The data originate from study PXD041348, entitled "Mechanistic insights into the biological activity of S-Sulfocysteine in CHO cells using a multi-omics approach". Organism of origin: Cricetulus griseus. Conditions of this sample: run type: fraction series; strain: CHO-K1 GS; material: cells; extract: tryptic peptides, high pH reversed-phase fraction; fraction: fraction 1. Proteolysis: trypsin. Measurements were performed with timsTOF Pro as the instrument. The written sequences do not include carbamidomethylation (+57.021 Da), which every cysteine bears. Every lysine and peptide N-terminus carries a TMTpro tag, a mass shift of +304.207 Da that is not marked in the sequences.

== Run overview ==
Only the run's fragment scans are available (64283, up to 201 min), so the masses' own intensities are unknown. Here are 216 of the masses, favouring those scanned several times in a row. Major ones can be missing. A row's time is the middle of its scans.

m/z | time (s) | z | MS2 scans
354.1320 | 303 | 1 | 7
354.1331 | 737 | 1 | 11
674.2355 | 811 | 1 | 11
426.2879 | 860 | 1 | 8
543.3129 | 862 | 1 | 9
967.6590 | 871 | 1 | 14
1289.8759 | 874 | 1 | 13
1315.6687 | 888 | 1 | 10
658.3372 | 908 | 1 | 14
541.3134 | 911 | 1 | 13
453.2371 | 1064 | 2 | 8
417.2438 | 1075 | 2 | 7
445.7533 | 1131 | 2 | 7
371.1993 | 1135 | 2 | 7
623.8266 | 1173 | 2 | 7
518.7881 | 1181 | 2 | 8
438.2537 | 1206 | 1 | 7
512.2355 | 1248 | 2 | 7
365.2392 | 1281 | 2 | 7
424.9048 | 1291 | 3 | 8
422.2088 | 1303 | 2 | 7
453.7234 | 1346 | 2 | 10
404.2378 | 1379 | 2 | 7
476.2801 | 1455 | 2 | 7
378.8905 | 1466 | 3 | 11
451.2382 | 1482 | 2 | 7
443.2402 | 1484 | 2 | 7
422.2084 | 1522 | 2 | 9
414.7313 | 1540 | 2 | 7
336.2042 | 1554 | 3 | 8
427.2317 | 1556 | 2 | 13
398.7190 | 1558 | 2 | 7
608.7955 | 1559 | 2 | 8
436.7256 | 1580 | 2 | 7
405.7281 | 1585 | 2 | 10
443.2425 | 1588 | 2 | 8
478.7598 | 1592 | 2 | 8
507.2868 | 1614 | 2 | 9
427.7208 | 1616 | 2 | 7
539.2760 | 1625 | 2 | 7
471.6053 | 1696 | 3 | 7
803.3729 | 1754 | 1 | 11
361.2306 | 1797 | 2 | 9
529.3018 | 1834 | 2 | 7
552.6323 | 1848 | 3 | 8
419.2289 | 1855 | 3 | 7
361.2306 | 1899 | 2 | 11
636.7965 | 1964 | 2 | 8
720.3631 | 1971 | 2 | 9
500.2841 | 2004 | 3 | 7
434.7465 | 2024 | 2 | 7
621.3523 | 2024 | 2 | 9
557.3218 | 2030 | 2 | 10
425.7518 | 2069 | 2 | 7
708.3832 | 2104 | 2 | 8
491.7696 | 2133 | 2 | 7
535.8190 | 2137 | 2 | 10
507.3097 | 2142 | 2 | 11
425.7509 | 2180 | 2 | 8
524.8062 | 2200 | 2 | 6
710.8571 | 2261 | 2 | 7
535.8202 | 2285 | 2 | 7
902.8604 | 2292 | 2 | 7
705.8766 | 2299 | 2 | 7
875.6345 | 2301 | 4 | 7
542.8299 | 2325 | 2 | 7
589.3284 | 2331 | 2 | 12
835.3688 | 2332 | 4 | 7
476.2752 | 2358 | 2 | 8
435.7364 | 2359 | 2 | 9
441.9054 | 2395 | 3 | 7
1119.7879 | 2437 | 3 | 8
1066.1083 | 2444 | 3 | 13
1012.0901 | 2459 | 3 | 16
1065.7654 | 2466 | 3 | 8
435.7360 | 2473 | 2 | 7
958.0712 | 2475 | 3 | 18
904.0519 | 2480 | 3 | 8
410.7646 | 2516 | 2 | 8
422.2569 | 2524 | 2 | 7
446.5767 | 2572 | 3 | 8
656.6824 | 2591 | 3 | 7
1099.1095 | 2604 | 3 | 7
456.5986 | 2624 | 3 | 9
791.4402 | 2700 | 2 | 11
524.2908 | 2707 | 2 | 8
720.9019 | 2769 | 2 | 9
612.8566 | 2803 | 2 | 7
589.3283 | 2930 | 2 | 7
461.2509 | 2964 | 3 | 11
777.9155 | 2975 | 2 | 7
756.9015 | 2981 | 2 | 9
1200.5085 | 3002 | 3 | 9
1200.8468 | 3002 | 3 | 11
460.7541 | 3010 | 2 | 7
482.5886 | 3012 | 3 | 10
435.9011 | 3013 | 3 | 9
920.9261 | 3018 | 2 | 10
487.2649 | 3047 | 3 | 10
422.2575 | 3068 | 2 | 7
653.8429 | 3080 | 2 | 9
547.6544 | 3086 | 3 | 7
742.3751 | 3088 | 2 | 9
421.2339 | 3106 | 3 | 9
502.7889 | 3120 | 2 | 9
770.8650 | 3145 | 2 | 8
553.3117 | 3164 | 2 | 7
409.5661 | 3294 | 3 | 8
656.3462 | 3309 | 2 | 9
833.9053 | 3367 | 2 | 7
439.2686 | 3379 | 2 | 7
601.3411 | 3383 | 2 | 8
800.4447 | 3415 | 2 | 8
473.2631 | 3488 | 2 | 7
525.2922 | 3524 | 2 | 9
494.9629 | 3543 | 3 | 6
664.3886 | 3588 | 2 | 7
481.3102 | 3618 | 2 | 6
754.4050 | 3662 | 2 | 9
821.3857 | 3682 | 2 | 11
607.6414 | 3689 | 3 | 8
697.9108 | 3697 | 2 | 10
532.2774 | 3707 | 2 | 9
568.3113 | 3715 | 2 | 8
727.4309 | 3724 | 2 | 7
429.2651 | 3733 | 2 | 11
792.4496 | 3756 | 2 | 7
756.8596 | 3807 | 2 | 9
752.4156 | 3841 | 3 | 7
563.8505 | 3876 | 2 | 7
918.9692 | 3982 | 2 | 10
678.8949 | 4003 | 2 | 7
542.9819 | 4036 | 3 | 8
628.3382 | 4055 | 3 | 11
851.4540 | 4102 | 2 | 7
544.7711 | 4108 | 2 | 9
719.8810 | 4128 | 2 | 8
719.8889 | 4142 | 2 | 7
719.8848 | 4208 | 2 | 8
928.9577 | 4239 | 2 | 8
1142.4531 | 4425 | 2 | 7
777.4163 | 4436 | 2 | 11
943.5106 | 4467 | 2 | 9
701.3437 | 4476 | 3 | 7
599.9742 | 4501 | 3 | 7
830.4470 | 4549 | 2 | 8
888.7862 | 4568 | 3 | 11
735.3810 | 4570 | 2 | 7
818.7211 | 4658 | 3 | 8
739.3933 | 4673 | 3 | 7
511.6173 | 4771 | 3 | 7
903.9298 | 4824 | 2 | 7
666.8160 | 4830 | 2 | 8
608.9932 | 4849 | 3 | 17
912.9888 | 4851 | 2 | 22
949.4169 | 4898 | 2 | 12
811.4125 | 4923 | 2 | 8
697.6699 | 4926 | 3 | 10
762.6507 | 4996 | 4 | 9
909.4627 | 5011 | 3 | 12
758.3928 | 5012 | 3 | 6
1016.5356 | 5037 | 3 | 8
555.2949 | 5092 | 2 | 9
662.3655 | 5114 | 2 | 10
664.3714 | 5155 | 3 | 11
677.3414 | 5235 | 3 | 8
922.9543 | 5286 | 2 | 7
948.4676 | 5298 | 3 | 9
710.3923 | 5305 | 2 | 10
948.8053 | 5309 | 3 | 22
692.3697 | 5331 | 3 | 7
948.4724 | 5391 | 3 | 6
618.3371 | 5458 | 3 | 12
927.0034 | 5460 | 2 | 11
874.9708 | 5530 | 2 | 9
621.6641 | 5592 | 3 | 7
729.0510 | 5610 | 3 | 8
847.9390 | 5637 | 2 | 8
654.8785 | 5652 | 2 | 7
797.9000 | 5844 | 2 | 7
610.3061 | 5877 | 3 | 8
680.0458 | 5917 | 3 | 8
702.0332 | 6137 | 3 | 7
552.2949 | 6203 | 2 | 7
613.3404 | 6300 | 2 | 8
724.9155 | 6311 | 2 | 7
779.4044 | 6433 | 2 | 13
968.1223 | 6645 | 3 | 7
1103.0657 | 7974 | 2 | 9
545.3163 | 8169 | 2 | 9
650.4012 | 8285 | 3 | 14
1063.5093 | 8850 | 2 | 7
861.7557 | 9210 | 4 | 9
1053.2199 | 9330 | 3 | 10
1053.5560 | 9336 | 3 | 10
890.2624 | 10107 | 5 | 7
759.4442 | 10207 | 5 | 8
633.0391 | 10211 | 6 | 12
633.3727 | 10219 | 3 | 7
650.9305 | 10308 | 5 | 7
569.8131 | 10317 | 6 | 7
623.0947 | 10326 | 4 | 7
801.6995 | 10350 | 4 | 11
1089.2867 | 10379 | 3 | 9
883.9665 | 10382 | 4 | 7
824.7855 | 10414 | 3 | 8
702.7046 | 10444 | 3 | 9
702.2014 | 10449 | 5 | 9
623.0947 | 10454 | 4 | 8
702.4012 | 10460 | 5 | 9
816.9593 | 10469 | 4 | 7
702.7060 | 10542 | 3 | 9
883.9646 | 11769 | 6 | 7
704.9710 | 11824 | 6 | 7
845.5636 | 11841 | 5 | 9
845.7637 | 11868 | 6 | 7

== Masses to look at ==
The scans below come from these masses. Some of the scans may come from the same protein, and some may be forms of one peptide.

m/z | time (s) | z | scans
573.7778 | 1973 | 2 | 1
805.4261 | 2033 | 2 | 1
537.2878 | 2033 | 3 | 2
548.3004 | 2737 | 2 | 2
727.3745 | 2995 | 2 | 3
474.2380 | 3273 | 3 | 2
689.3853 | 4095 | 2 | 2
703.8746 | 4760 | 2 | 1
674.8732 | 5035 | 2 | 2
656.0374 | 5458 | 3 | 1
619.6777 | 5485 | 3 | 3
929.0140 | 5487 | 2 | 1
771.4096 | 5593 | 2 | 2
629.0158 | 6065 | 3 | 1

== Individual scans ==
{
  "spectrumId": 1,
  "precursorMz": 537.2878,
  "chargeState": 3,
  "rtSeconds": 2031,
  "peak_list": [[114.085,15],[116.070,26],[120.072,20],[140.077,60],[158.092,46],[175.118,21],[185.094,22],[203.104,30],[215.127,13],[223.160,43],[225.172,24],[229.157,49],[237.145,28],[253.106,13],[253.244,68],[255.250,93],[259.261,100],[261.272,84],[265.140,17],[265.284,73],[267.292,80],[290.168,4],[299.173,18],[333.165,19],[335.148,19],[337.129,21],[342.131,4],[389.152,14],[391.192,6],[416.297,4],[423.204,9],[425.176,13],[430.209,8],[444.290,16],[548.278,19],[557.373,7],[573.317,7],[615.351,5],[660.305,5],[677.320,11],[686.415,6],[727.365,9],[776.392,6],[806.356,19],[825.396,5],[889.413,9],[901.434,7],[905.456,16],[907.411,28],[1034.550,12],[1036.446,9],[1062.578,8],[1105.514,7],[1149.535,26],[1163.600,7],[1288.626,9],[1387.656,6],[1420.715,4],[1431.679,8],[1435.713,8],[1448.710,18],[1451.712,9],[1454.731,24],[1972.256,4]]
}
Assigned peaks:
  175.118 y1
  548.278 y5
  677.320 y6
  806.356 y7
  907.411 y8
  1036.446 y9
  1149.535 y10
  1062.578 b6
  1163.600 b7
  1435.713 b10
  158.092 y1-NH3
  430.209 y4-NH3
  660.305 y6-NH3
  889.413 y8-H2O
  557.373 b2-NH3
  686.415 b3-NH3
  573.317 b7-H2O 2+
Match: RLETEETQGSR
Certainty: 0.99
Source protein: Lamin-B2 (Lmnb2, A0A9J7G319)

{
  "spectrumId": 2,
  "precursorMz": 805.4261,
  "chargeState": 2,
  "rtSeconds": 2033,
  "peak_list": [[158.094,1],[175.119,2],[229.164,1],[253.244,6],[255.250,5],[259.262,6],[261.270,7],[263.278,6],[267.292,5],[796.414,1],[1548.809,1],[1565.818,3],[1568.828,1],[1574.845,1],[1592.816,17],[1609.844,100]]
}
Assigned peaks:
  175.119 y1
  158.094 y1-NH3
  796.414 precursor-H2O 2+
  1609.844 precursor
Match: RLETEETQGSR
Certainty: 0.60
Other candidates: anything else (prob. 0.40)
Source protein: Lamin-B2 (Lmnb2, A0A9J7G319), if the peptide is right

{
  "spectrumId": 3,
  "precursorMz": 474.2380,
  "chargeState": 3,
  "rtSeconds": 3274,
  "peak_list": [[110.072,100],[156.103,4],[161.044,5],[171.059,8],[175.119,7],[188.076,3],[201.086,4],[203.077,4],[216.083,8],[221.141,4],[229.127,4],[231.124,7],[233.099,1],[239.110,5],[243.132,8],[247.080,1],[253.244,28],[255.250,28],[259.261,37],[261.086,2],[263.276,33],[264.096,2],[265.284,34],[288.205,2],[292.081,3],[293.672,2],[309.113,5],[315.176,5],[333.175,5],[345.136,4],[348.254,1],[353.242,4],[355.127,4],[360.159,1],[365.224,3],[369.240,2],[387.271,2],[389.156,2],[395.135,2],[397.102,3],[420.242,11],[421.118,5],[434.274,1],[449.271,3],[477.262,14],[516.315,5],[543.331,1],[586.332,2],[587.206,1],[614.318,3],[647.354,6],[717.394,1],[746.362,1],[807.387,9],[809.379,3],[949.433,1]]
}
Assigned peaks:
  175.119 y1
  288.205 y2
  387.271 y3
  516.315 y4
  647.354 y5
  807.387 y6
  420.242 b1
  477.262 b2
  614.318 b3
  315.176 y5-H2O 2+
  449.271 a2
  586.332 a3
  360.159 int. MEV
  421.118 int. CME
  110.072 immonium H
Match: DGHCMEVIR
Certainty: 0.99
Source protein: COBW domain-containing protein 1 isoform X3 (LOC100765393, A0A8C2MPR7)

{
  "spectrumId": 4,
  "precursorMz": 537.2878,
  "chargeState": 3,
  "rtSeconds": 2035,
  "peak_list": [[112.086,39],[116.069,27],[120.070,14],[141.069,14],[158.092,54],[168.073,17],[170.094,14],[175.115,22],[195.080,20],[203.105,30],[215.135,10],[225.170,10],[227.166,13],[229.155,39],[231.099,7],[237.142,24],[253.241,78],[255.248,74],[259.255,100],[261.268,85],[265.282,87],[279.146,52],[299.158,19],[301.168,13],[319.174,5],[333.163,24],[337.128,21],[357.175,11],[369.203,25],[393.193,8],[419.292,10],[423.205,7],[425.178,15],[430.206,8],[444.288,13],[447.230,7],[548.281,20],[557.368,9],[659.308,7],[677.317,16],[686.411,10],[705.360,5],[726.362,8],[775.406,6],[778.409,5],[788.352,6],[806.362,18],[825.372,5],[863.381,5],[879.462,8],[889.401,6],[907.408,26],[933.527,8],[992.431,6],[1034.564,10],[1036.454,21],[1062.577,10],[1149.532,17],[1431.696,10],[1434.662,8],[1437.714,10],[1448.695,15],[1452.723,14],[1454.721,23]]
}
The same precursor as scan 1 and at about the same time. Shared peaks include that scan's b6, y5, y6, y7, y8, y9 and y10.
Assigned peaks:
  319.174 y3
  447.230 y4
  548.281 y5
  677.317 y6
  806.362 y7
  907.408 y8
  1036.454 y9
  1149.532 y10
  933.527 b5
  1062.577 b6
  158.092 y1-NH3
  430.206 y4-NH3
  659.308 y6-H2O
  788.352 y7-H2O
  889.401 y8-H2O
  557.368 b2-NH3
  686.411 b3-NH3
  112.086 immonium R-NH3
Match: RLETEETQGSR
Certainty: 0.99
Source protein: Lamin-B2 (Lmnb2, A0A9J7G319)

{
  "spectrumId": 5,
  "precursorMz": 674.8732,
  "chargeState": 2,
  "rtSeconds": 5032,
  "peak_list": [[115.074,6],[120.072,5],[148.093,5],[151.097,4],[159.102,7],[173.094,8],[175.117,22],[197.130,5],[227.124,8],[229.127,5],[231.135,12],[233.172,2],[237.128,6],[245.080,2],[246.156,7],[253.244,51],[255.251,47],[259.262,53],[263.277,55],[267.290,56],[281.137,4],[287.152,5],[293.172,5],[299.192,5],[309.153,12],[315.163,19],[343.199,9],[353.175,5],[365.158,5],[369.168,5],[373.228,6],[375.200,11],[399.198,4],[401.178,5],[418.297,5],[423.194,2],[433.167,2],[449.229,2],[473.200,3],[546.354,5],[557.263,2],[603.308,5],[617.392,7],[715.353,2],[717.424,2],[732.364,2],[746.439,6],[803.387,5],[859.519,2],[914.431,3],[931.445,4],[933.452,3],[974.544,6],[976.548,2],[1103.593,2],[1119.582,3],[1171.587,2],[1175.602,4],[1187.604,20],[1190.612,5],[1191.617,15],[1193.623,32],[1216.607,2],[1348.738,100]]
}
Assigned peaks:
  175.117 y1
  246.156 y2
  375.200 y3
  603.308 y5
  803.387 y7
  931.445 y8
  418.297 b1
  546.354 b2
  617.392 b3
  746.439 b4
  859.519 b5
  974.544 b6
  1103.593 b7
  229.127 y2-NH3
  473.200 y4-NH3
  1348.738 precursor
Match: LQAELDEAR
Certainty: 0.90
Source protein: Lamin-B2 (Lmnb2, A0A9J7G319)

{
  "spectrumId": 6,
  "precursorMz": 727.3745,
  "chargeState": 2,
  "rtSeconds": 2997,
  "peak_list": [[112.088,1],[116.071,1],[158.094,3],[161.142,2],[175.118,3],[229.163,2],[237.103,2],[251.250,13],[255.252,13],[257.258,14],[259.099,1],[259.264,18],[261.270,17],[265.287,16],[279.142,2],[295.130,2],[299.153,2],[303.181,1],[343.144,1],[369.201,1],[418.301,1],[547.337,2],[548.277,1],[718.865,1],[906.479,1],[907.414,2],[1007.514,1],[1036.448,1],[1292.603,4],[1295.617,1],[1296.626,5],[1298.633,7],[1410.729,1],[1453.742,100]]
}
Against scan 1, this peptide measures about 156.11 Da lighter. The peaks in common include scan 1's y1, y5, y8 and y9. Moved by the same mass: that scan's b6 to 906.479 (b5 here), b7 to 1007.514 (b6 here).
Assigned peaks:
  175.118 y1
  548.277 y5
  907.414 y8
  1036.448 y9
  418.301 b1
  547.337 b2
  906.479 b5
  1007.514 b6
  158.094 y1-NH3
  718.865 precursor-NH3 2+
  1453.742 precursor
  112.088 immonium R-NH3
Match: LETEETQGSR
Certainty: 0.90
Source protein: Lamin-B2 (Lmnb2, A0A9J7G319)

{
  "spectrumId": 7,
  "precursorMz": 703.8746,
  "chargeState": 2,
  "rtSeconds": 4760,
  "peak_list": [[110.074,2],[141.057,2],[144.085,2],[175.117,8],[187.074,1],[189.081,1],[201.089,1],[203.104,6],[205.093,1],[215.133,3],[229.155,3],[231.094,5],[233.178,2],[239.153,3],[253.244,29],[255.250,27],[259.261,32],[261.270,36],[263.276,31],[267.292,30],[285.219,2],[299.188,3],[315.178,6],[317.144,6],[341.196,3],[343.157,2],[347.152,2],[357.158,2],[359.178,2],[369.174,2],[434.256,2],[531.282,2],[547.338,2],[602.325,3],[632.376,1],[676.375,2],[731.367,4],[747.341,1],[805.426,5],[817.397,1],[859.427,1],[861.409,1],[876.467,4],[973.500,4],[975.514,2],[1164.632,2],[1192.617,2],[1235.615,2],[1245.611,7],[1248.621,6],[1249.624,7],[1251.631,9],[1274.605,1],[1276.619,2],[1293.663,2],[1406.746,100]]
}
Assigned peaks:
  175.117 y1
  531.282 y5
  602.325 y6
  731.367 y7
  973.500 y9
  434.256 b1
  547.338 b2
  676.375 b3
  805.426 b4
  876.467 b5
  975.514 b6
  1406.746 precursor
Match: ELEEAVAGER
Certainty: 0.90
Source protein: Lamin-B2 (Lmnb2, A0A9J7G319)

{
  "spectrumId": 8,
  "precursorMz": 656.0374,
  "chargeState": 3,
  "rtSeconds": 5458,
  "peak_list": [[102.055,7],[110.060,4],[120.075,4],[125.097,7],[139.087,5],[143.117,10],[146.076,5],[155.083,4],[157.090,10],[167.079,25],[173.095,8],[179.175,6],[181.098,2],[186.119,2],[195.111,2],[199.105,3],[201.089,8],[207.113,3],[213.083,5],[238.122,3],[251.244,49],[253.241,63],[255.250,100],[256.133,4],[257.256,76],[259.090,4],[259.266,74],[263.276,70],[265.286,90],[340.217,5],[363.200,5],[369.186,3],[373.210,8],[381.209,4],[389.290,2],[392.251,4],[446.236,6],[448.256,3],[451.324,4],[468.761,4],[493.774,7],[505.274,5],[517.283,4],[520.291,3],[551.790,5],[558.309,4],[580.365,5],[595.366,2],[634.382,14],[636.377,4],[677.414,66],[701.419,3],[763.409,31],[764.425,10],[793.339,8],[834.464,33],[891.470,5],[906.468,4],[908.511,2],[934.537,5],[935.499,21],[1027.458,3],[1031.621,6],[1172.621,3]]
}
Assigned peaks:
  451.324 y1
  580.365 y2
  677.414 y3
  934.537 y6
  1031.621 y7
  392.251 b1
  634.382 b3
  763.409 b4
  834.464 b5
  935.499 b6
  558.309 y8-NH3 2+
  1172.621 b9-H2O
  238.122 int. PSA-H2O
  256.133 int. PSA
  102.055 immonium E
Match: SIEEATPSAVPEK
Certainty: 0.99
Source protein: Nuclear pore complex protein Nup214 (Nup214, A0A9J7JWP6)

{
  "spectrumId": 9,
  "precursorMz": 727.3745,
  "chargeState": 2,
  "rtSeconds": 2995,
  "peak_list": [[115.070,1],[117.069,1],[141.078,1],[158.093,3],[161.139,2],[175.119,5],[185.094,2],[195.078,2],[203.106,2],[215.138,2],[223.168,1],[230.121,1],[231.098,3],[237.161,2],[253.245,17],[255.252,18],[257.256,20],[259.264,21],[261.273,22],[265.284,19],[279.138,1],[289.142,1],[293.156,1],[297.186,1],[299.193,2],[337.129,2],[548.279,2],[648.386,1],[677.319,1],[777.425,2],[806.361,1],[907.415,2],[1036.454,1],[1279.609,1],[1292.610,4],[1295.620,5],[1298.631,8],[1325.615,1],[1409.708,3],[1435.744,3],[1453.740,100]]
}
Same precursor as scan 6 and at about the same time. Recurring here: scan 6's y1, y5, y8 and y9.
Assigned peaks:
  175.119 y1
  548.279 y5
  677.319 y6
  806.361 y7
  907.415 y8
  1036.454 y9
  648.386 b3
  777.425 b4
  1279.609 b9
  158.093 y1-NH3
  1453.740 precursor
Match: LETEETQGSR
Certainty: 0.90
Source protein: Lamin-B2 (Lmnb2, A0A9J7G319)

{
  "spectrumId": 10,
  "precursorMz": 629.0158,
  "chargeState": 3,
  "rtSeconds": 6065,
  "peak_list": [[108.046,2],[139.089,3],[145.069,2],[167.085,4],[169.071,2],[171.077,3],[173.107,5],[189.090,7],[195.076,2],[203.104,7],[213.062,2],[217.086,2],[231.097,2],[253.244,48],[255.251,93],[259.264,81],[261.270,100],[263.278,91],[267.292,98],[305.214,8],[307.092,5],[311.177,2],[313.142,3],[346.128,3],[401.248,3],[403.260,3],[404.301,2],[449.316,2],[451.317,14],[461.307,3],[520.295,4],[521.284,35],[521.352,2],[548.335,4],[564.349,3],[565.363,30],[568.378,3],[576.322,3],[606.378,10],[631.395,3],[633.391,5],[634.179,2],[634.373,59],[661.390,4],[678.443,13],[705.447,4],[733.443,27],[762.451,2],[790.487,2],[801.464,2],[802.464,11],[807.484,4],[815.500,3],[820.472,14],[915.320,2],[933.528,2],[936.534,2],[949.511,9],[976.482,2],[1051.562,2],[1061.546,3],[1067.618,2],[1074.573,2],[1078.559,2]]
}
Assigned peaks:
  451.317 y1
  565.363 y2
  678.443 y3
  807.484 y4
  936.534 y5
  521.284 b2
  634.373 b3
  733.443 b4
  820.472 b5
  949.511 b6
  1078.559 b7
  548.335 y2-NH3
  802.464 b5-H2O
  606.378 a3
  705.447 a4
  305.214 intact tag
Match: TDLVSEEELNK
Certainty: 0.99
Source protein: COBW domain-containing protein 1 isoform X3 (LOC100765393, A0A8C2MPR7)

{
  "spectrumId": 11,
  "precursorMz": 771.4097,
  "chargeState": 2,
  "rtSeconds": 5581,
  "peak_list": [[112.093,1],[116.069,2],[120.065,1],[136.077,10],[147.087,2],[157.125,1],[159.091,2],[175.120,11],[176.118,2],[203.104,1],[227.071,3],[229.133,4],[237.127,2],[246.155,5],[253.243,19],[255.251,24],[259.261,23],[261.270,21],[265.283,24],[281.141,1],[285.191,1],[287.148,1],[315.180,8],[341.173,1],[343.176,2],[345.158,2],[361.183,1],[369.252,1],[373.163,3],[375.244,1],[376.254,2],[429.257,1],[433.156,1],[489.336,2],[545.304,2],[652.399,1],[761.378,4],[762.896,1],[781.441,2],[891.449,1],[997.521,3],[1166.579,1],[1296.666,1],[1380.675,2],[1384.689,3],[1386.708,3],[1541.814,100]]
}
Assigned peaks:
  175.120 y1
  246.155 y2
  361.183 y3
  545.304 y5
  761.378 y7
  1166.579 y10
  376.254 b1
  489.336 b2
  652.399 b3
  781.441 b4
  997.521 b6
  1296.666 b9
  343.176 y3-H2O
  762.896 precursor-NH3 2+
  1541.814 precursor
  136.077 immonium Y
Match: ALYESELADAR
Certainty: 0.99
Source protein: Lamin-B2 (Lmnb2, A0A9J7G319)

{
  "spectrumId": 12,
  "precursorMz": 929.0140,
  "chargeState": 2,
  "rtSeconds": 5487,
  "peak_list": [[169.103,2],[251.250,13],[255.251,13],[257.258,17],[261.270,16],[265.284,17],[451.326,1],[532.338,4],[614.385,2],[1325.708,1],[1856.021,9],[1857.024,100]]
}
Assigned peaks:
  451.326 y1
  614.385 y2
  1325.708 y9
  532.338 b2
  1857.024 precursor
Match: QVPEGEDIAYK
Certainty: 0.90
Source protein: Lamin-B2 (Lmnb2, A0A9J7G319)

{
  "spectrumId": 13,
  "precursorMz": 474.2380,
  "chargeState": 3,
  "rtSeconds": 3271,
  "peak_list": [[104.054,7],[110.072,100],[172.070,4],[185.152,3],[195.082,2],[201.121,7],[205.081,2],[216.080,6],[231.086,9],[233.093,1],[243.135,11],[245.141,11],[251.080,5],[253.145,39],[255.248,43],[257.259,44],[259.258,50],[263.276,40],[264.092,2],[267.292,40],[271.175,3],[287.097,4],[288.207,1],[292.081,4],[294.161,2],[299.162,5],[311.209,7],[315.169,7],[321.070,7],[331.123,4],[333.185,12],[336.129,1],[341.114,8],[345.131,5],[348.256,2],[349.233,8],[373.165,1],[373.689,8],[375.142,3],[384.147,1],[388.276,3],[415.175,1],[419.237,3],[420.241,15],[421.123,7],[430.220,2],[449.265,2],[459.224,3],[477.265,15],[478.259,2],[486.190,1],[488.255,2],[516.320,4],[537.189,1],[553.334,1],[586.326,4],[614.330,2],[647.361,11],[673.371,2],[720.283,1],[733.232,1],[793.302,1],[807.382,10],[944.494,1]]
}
Same precursor as scan 3 and at about the same time. Recurring here: scan 3's b1, b2, b3, y2, y4, y5 and y6.
Assigned peaks:
  288.207 y2
  516.320 y4
  647.361 y5
  807.382 y6
  420.241 b1
  477.265 b2
  614.330 b3
  271.175 y2-NH3
  449.265 a2
  586.326 a3
  421.123 int. CME
  104.054 immonium M
  110.072 immonium H
Match: DGHCMEVIR
Certainty: 0.98
Source protein: COBW domain-containing protein 1 isoform X3 (LOC100765393, A0A8C2MPR7)

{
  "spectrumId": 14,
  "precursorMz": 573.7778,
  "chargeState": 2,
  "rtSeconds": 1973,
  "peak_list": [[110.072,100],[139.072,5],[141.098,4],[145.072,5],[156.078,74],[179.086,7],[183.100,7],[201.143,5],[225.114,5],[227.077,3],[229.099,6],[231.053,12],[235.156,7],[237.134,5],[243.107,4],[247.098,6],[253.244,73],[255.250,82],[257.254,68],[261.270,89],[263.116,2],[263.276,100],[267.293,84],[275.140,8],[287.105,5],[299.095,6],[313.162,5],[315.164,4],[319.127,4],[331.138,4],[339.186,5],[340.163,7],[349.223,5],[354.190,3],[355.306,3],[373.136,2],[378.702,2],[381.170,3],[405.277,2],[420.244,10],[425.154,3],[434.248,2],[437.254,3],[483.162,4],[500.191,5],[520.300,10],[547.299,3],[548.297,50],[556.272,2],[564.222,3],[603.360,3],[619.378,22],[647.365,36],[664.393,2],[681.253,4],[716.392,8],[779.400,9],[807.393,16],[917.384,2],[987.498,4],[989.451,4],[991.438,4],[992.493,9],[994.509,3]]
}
Assigned peaks:
  156.078 y1
  243.107 y2
  340.163 y3
  500.191 y4
  420.244 b1
  548.297 b2
  647.365 b3
  807.393 b4
  520.300 a2
  619.378 a3
  779.400 a4
  110.072 immonium H
Match: DQVCPSH
Certainty: 0.99
Source protein: COBW domain-containing protein 1 isoform X3 (LOC100765393, A0A8C2MPR7)

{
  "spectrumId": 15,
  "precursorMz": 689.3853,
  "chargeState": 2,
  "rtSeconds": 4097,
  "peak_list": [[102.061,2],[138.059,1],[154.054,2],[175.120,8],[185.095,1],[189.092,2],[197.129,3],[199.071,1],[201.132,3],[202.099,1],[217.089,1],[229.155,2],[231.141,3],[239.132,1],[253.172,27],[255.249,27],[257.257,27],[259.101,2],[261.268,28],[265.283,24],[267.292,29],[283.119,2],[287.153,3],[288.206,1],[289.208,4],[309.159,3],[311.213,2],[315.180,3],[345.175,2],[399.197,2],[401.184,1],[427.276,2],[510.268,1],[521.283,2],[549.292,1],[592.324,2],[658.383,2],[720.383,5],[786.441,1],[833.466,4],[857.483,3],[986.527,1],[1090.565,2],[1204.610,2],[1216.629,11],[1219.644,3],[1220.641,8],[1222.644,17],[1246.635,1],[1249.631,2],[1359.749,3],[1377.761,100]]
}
Assigned peaks:
  175.120 y1
  288.206 y2
  658.383 y5
  786.441 y6
  857.483 y7
  986.527 y8
  521.283 b2
  592.324 b3
  720.383 b4
  833.466 b5
  1090.565 b7
  1377.761 precursor
Match: SEAQLQEIR
Certainty: 0.90
Source protein: Nuclear pore complex protein Nup214 (Nup214, A0A9J7JWP6)

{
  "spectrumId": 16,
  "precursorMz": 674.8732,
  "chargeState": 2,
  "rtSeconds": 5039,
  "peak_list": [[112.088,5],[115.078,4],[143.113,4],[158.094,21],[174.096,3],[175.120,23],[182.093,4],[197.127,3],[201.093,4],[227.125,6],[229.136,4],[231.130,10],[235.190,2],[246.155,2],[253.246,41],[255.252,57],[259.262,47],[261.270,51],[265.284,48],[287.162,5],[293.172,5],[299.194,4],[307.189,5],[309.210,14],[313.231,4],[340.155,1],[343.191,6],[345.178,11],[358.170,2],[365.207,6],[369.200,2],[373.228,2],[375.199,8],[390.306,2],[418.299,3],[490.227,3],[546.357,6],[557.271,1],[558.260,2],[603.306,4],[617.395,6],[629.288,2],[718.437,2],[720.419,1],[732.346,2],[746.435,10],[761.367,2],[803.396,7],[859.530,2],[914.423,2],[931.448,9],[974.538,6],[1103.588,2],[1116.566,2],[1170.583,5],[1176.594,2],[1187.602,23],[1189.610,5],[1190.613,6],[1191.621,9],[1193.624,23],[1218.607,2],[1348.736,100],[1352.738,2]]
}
Same precursor as scan 5 and at about the same time. Shared peaks include scan 5's b6, b7, y1, y2, y3, y5, y7 and y8.
Assigned peaks:
  175.120 y1
  246.155 y2
  375.199 y3
  490.227 y4
  603.306 y5
  732.346 y6
  803.396 y7
  931.448 y8
  418.299 b1
  546.357 b2
  617.395 b3
  746.435 b4
  859.530 b5
  974.538 b6
  1103.588 b7
  158.094 y1-NH3
  358.170 y3-NH3
  914.423 y8-NH3
  390.306 a1
  718.437 a4
  1348.736 precursor
  112.088 immonium R-NH3
Match: LQAELDEAR
Certainty: 0.99
Source protein: Lamin-B2 (Lmnb2, A0A9J7G319)

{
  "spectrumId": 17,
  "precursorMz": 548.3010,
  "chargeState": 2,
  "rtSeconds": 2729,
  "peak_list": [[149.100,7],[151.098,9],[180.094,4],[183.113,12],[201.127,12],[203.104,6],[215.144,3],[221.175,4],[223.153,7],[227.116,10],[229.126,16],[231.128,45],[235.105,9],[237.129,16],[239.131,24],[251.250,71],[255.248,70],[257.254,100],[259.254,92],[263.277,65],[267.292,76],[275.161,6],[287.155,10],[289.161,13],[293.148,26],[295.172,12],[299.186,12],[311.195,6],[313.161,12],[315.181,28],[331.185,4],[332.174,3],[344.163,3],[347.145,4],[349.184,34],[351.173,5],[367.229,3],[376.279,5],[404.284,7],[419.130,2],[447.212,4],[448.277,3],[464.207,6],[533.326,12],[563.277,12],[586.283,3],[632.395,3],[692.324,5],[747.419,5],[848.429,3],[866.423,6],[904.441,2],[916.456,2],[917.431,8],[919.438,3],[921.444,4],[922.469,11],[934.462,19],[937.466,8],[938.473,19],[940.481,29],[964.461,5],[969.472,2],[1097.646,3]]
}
Assigned peaks: no assignments
Match: unassigned

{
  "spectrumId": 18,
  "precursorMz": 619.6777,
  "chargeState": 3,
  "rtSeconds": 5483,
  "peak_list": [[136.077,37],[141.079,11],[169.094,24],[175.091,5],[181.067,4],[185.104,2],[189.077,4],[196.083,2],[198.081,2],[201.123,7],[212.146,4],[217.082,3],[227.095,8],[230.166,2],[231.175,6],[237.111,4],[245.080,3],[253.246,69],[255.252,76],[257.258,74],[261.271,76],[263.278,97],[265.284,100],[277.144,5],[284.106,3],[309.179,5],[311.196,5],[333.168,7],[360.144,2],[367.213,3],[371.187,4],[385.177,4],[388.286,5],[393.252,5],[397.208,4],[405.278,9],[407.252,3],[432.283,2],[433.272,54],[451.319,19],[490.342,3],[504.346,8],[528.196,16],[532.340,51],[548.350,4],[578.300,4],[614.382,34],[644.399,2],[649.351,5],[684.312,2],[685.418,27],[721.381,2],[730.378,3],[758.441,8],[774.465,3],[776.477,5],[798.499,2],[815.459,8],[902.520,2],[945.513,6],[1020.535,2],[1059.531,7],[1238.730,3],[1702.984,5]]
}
The same neutral mass as scan 12, at another charge and at about the same time. The peaks in common include scan 12's b2, y1 and y2.
Assigned peaks:
  451.319 y1
  614.382 y2
  685.418 y3
  798.499 y4
  433.272 b1
  532.340 b2
  758.441 b4
  815.459 b5
  1059.531 b7
  405.278 a1
  504.346 a2
  528.196 int. PEGED
  136.077 immonium Y
Match: QVPEGEDIAYK
Certainty: 0.99
Source protein: Lamin-B2 (Lmnb2, A0A9J7G319)

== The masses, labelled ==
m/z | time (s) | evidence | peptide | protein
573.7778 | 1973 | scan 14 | DQVCPSH | COBW domain-containing protein 1 isoform X3 (A0A8C2MPR7)
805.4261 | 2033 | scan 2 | RLETEETQGSR (uncertain) | Lmnb2, if the peptide is right
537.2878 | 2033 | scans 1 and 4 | RLETEETQGSR | Lmnb2
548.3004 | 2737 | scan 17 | not assigned | -
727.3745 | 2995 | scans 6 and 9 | LETEETQGSR | Lmnb2
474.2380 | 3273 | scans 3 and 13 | DGHCMEVIR | COBW domain-containing protein 1 isoform X3 (A0A8C2MPR7)
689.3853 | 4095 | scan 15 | SEAQLQEIR | Nup214
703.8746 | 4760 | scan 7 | ELEEAVAGER | Lmnb2
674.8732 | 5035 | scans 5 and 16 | LQAELDEAR | Lmnb2
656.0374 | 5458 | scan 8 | SIEEATPSAVPEK | Nup214
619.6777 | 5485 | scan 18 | QVPEGEDIAYK | Lmnb2
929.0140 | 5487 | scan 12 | QVPEGEDIAYK | Lmnb2
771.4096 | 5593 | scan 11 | ALYESELADAR | Lmnb2
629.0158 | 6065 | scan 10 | TDLVSEEELNK | COBW domain-containing protein 1 isoform X3 (A0A8C2MPR7)

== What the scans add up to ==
- Scans 1, 4, 5, 6, 7, 9, 11, 12, 16 and 18: 6 peptides of Lamin-B2 (Lmnb2, A0A9J7G319). These scans cover residues 129-139, 159-167, 372-381, 474-484 and 540-550 of its 659 residues. Scan 2 may belong here too.
- Scans 3, 10, 13 and 14: 3 peptides of COBW domain-containing protein 1 isoform X3 (LOC100765393, A0A8C2MPR7). These scans cover residues 203-213, 304-312 and 387-393 of its 393 residues.
- Scans 8 and 15: 2 peptides of Nuclear pore complex protein Nup214 (Nup214, A0A9J7JWP6). These scans cover residues 804-812 and 1494-1506 of its 2079 residues.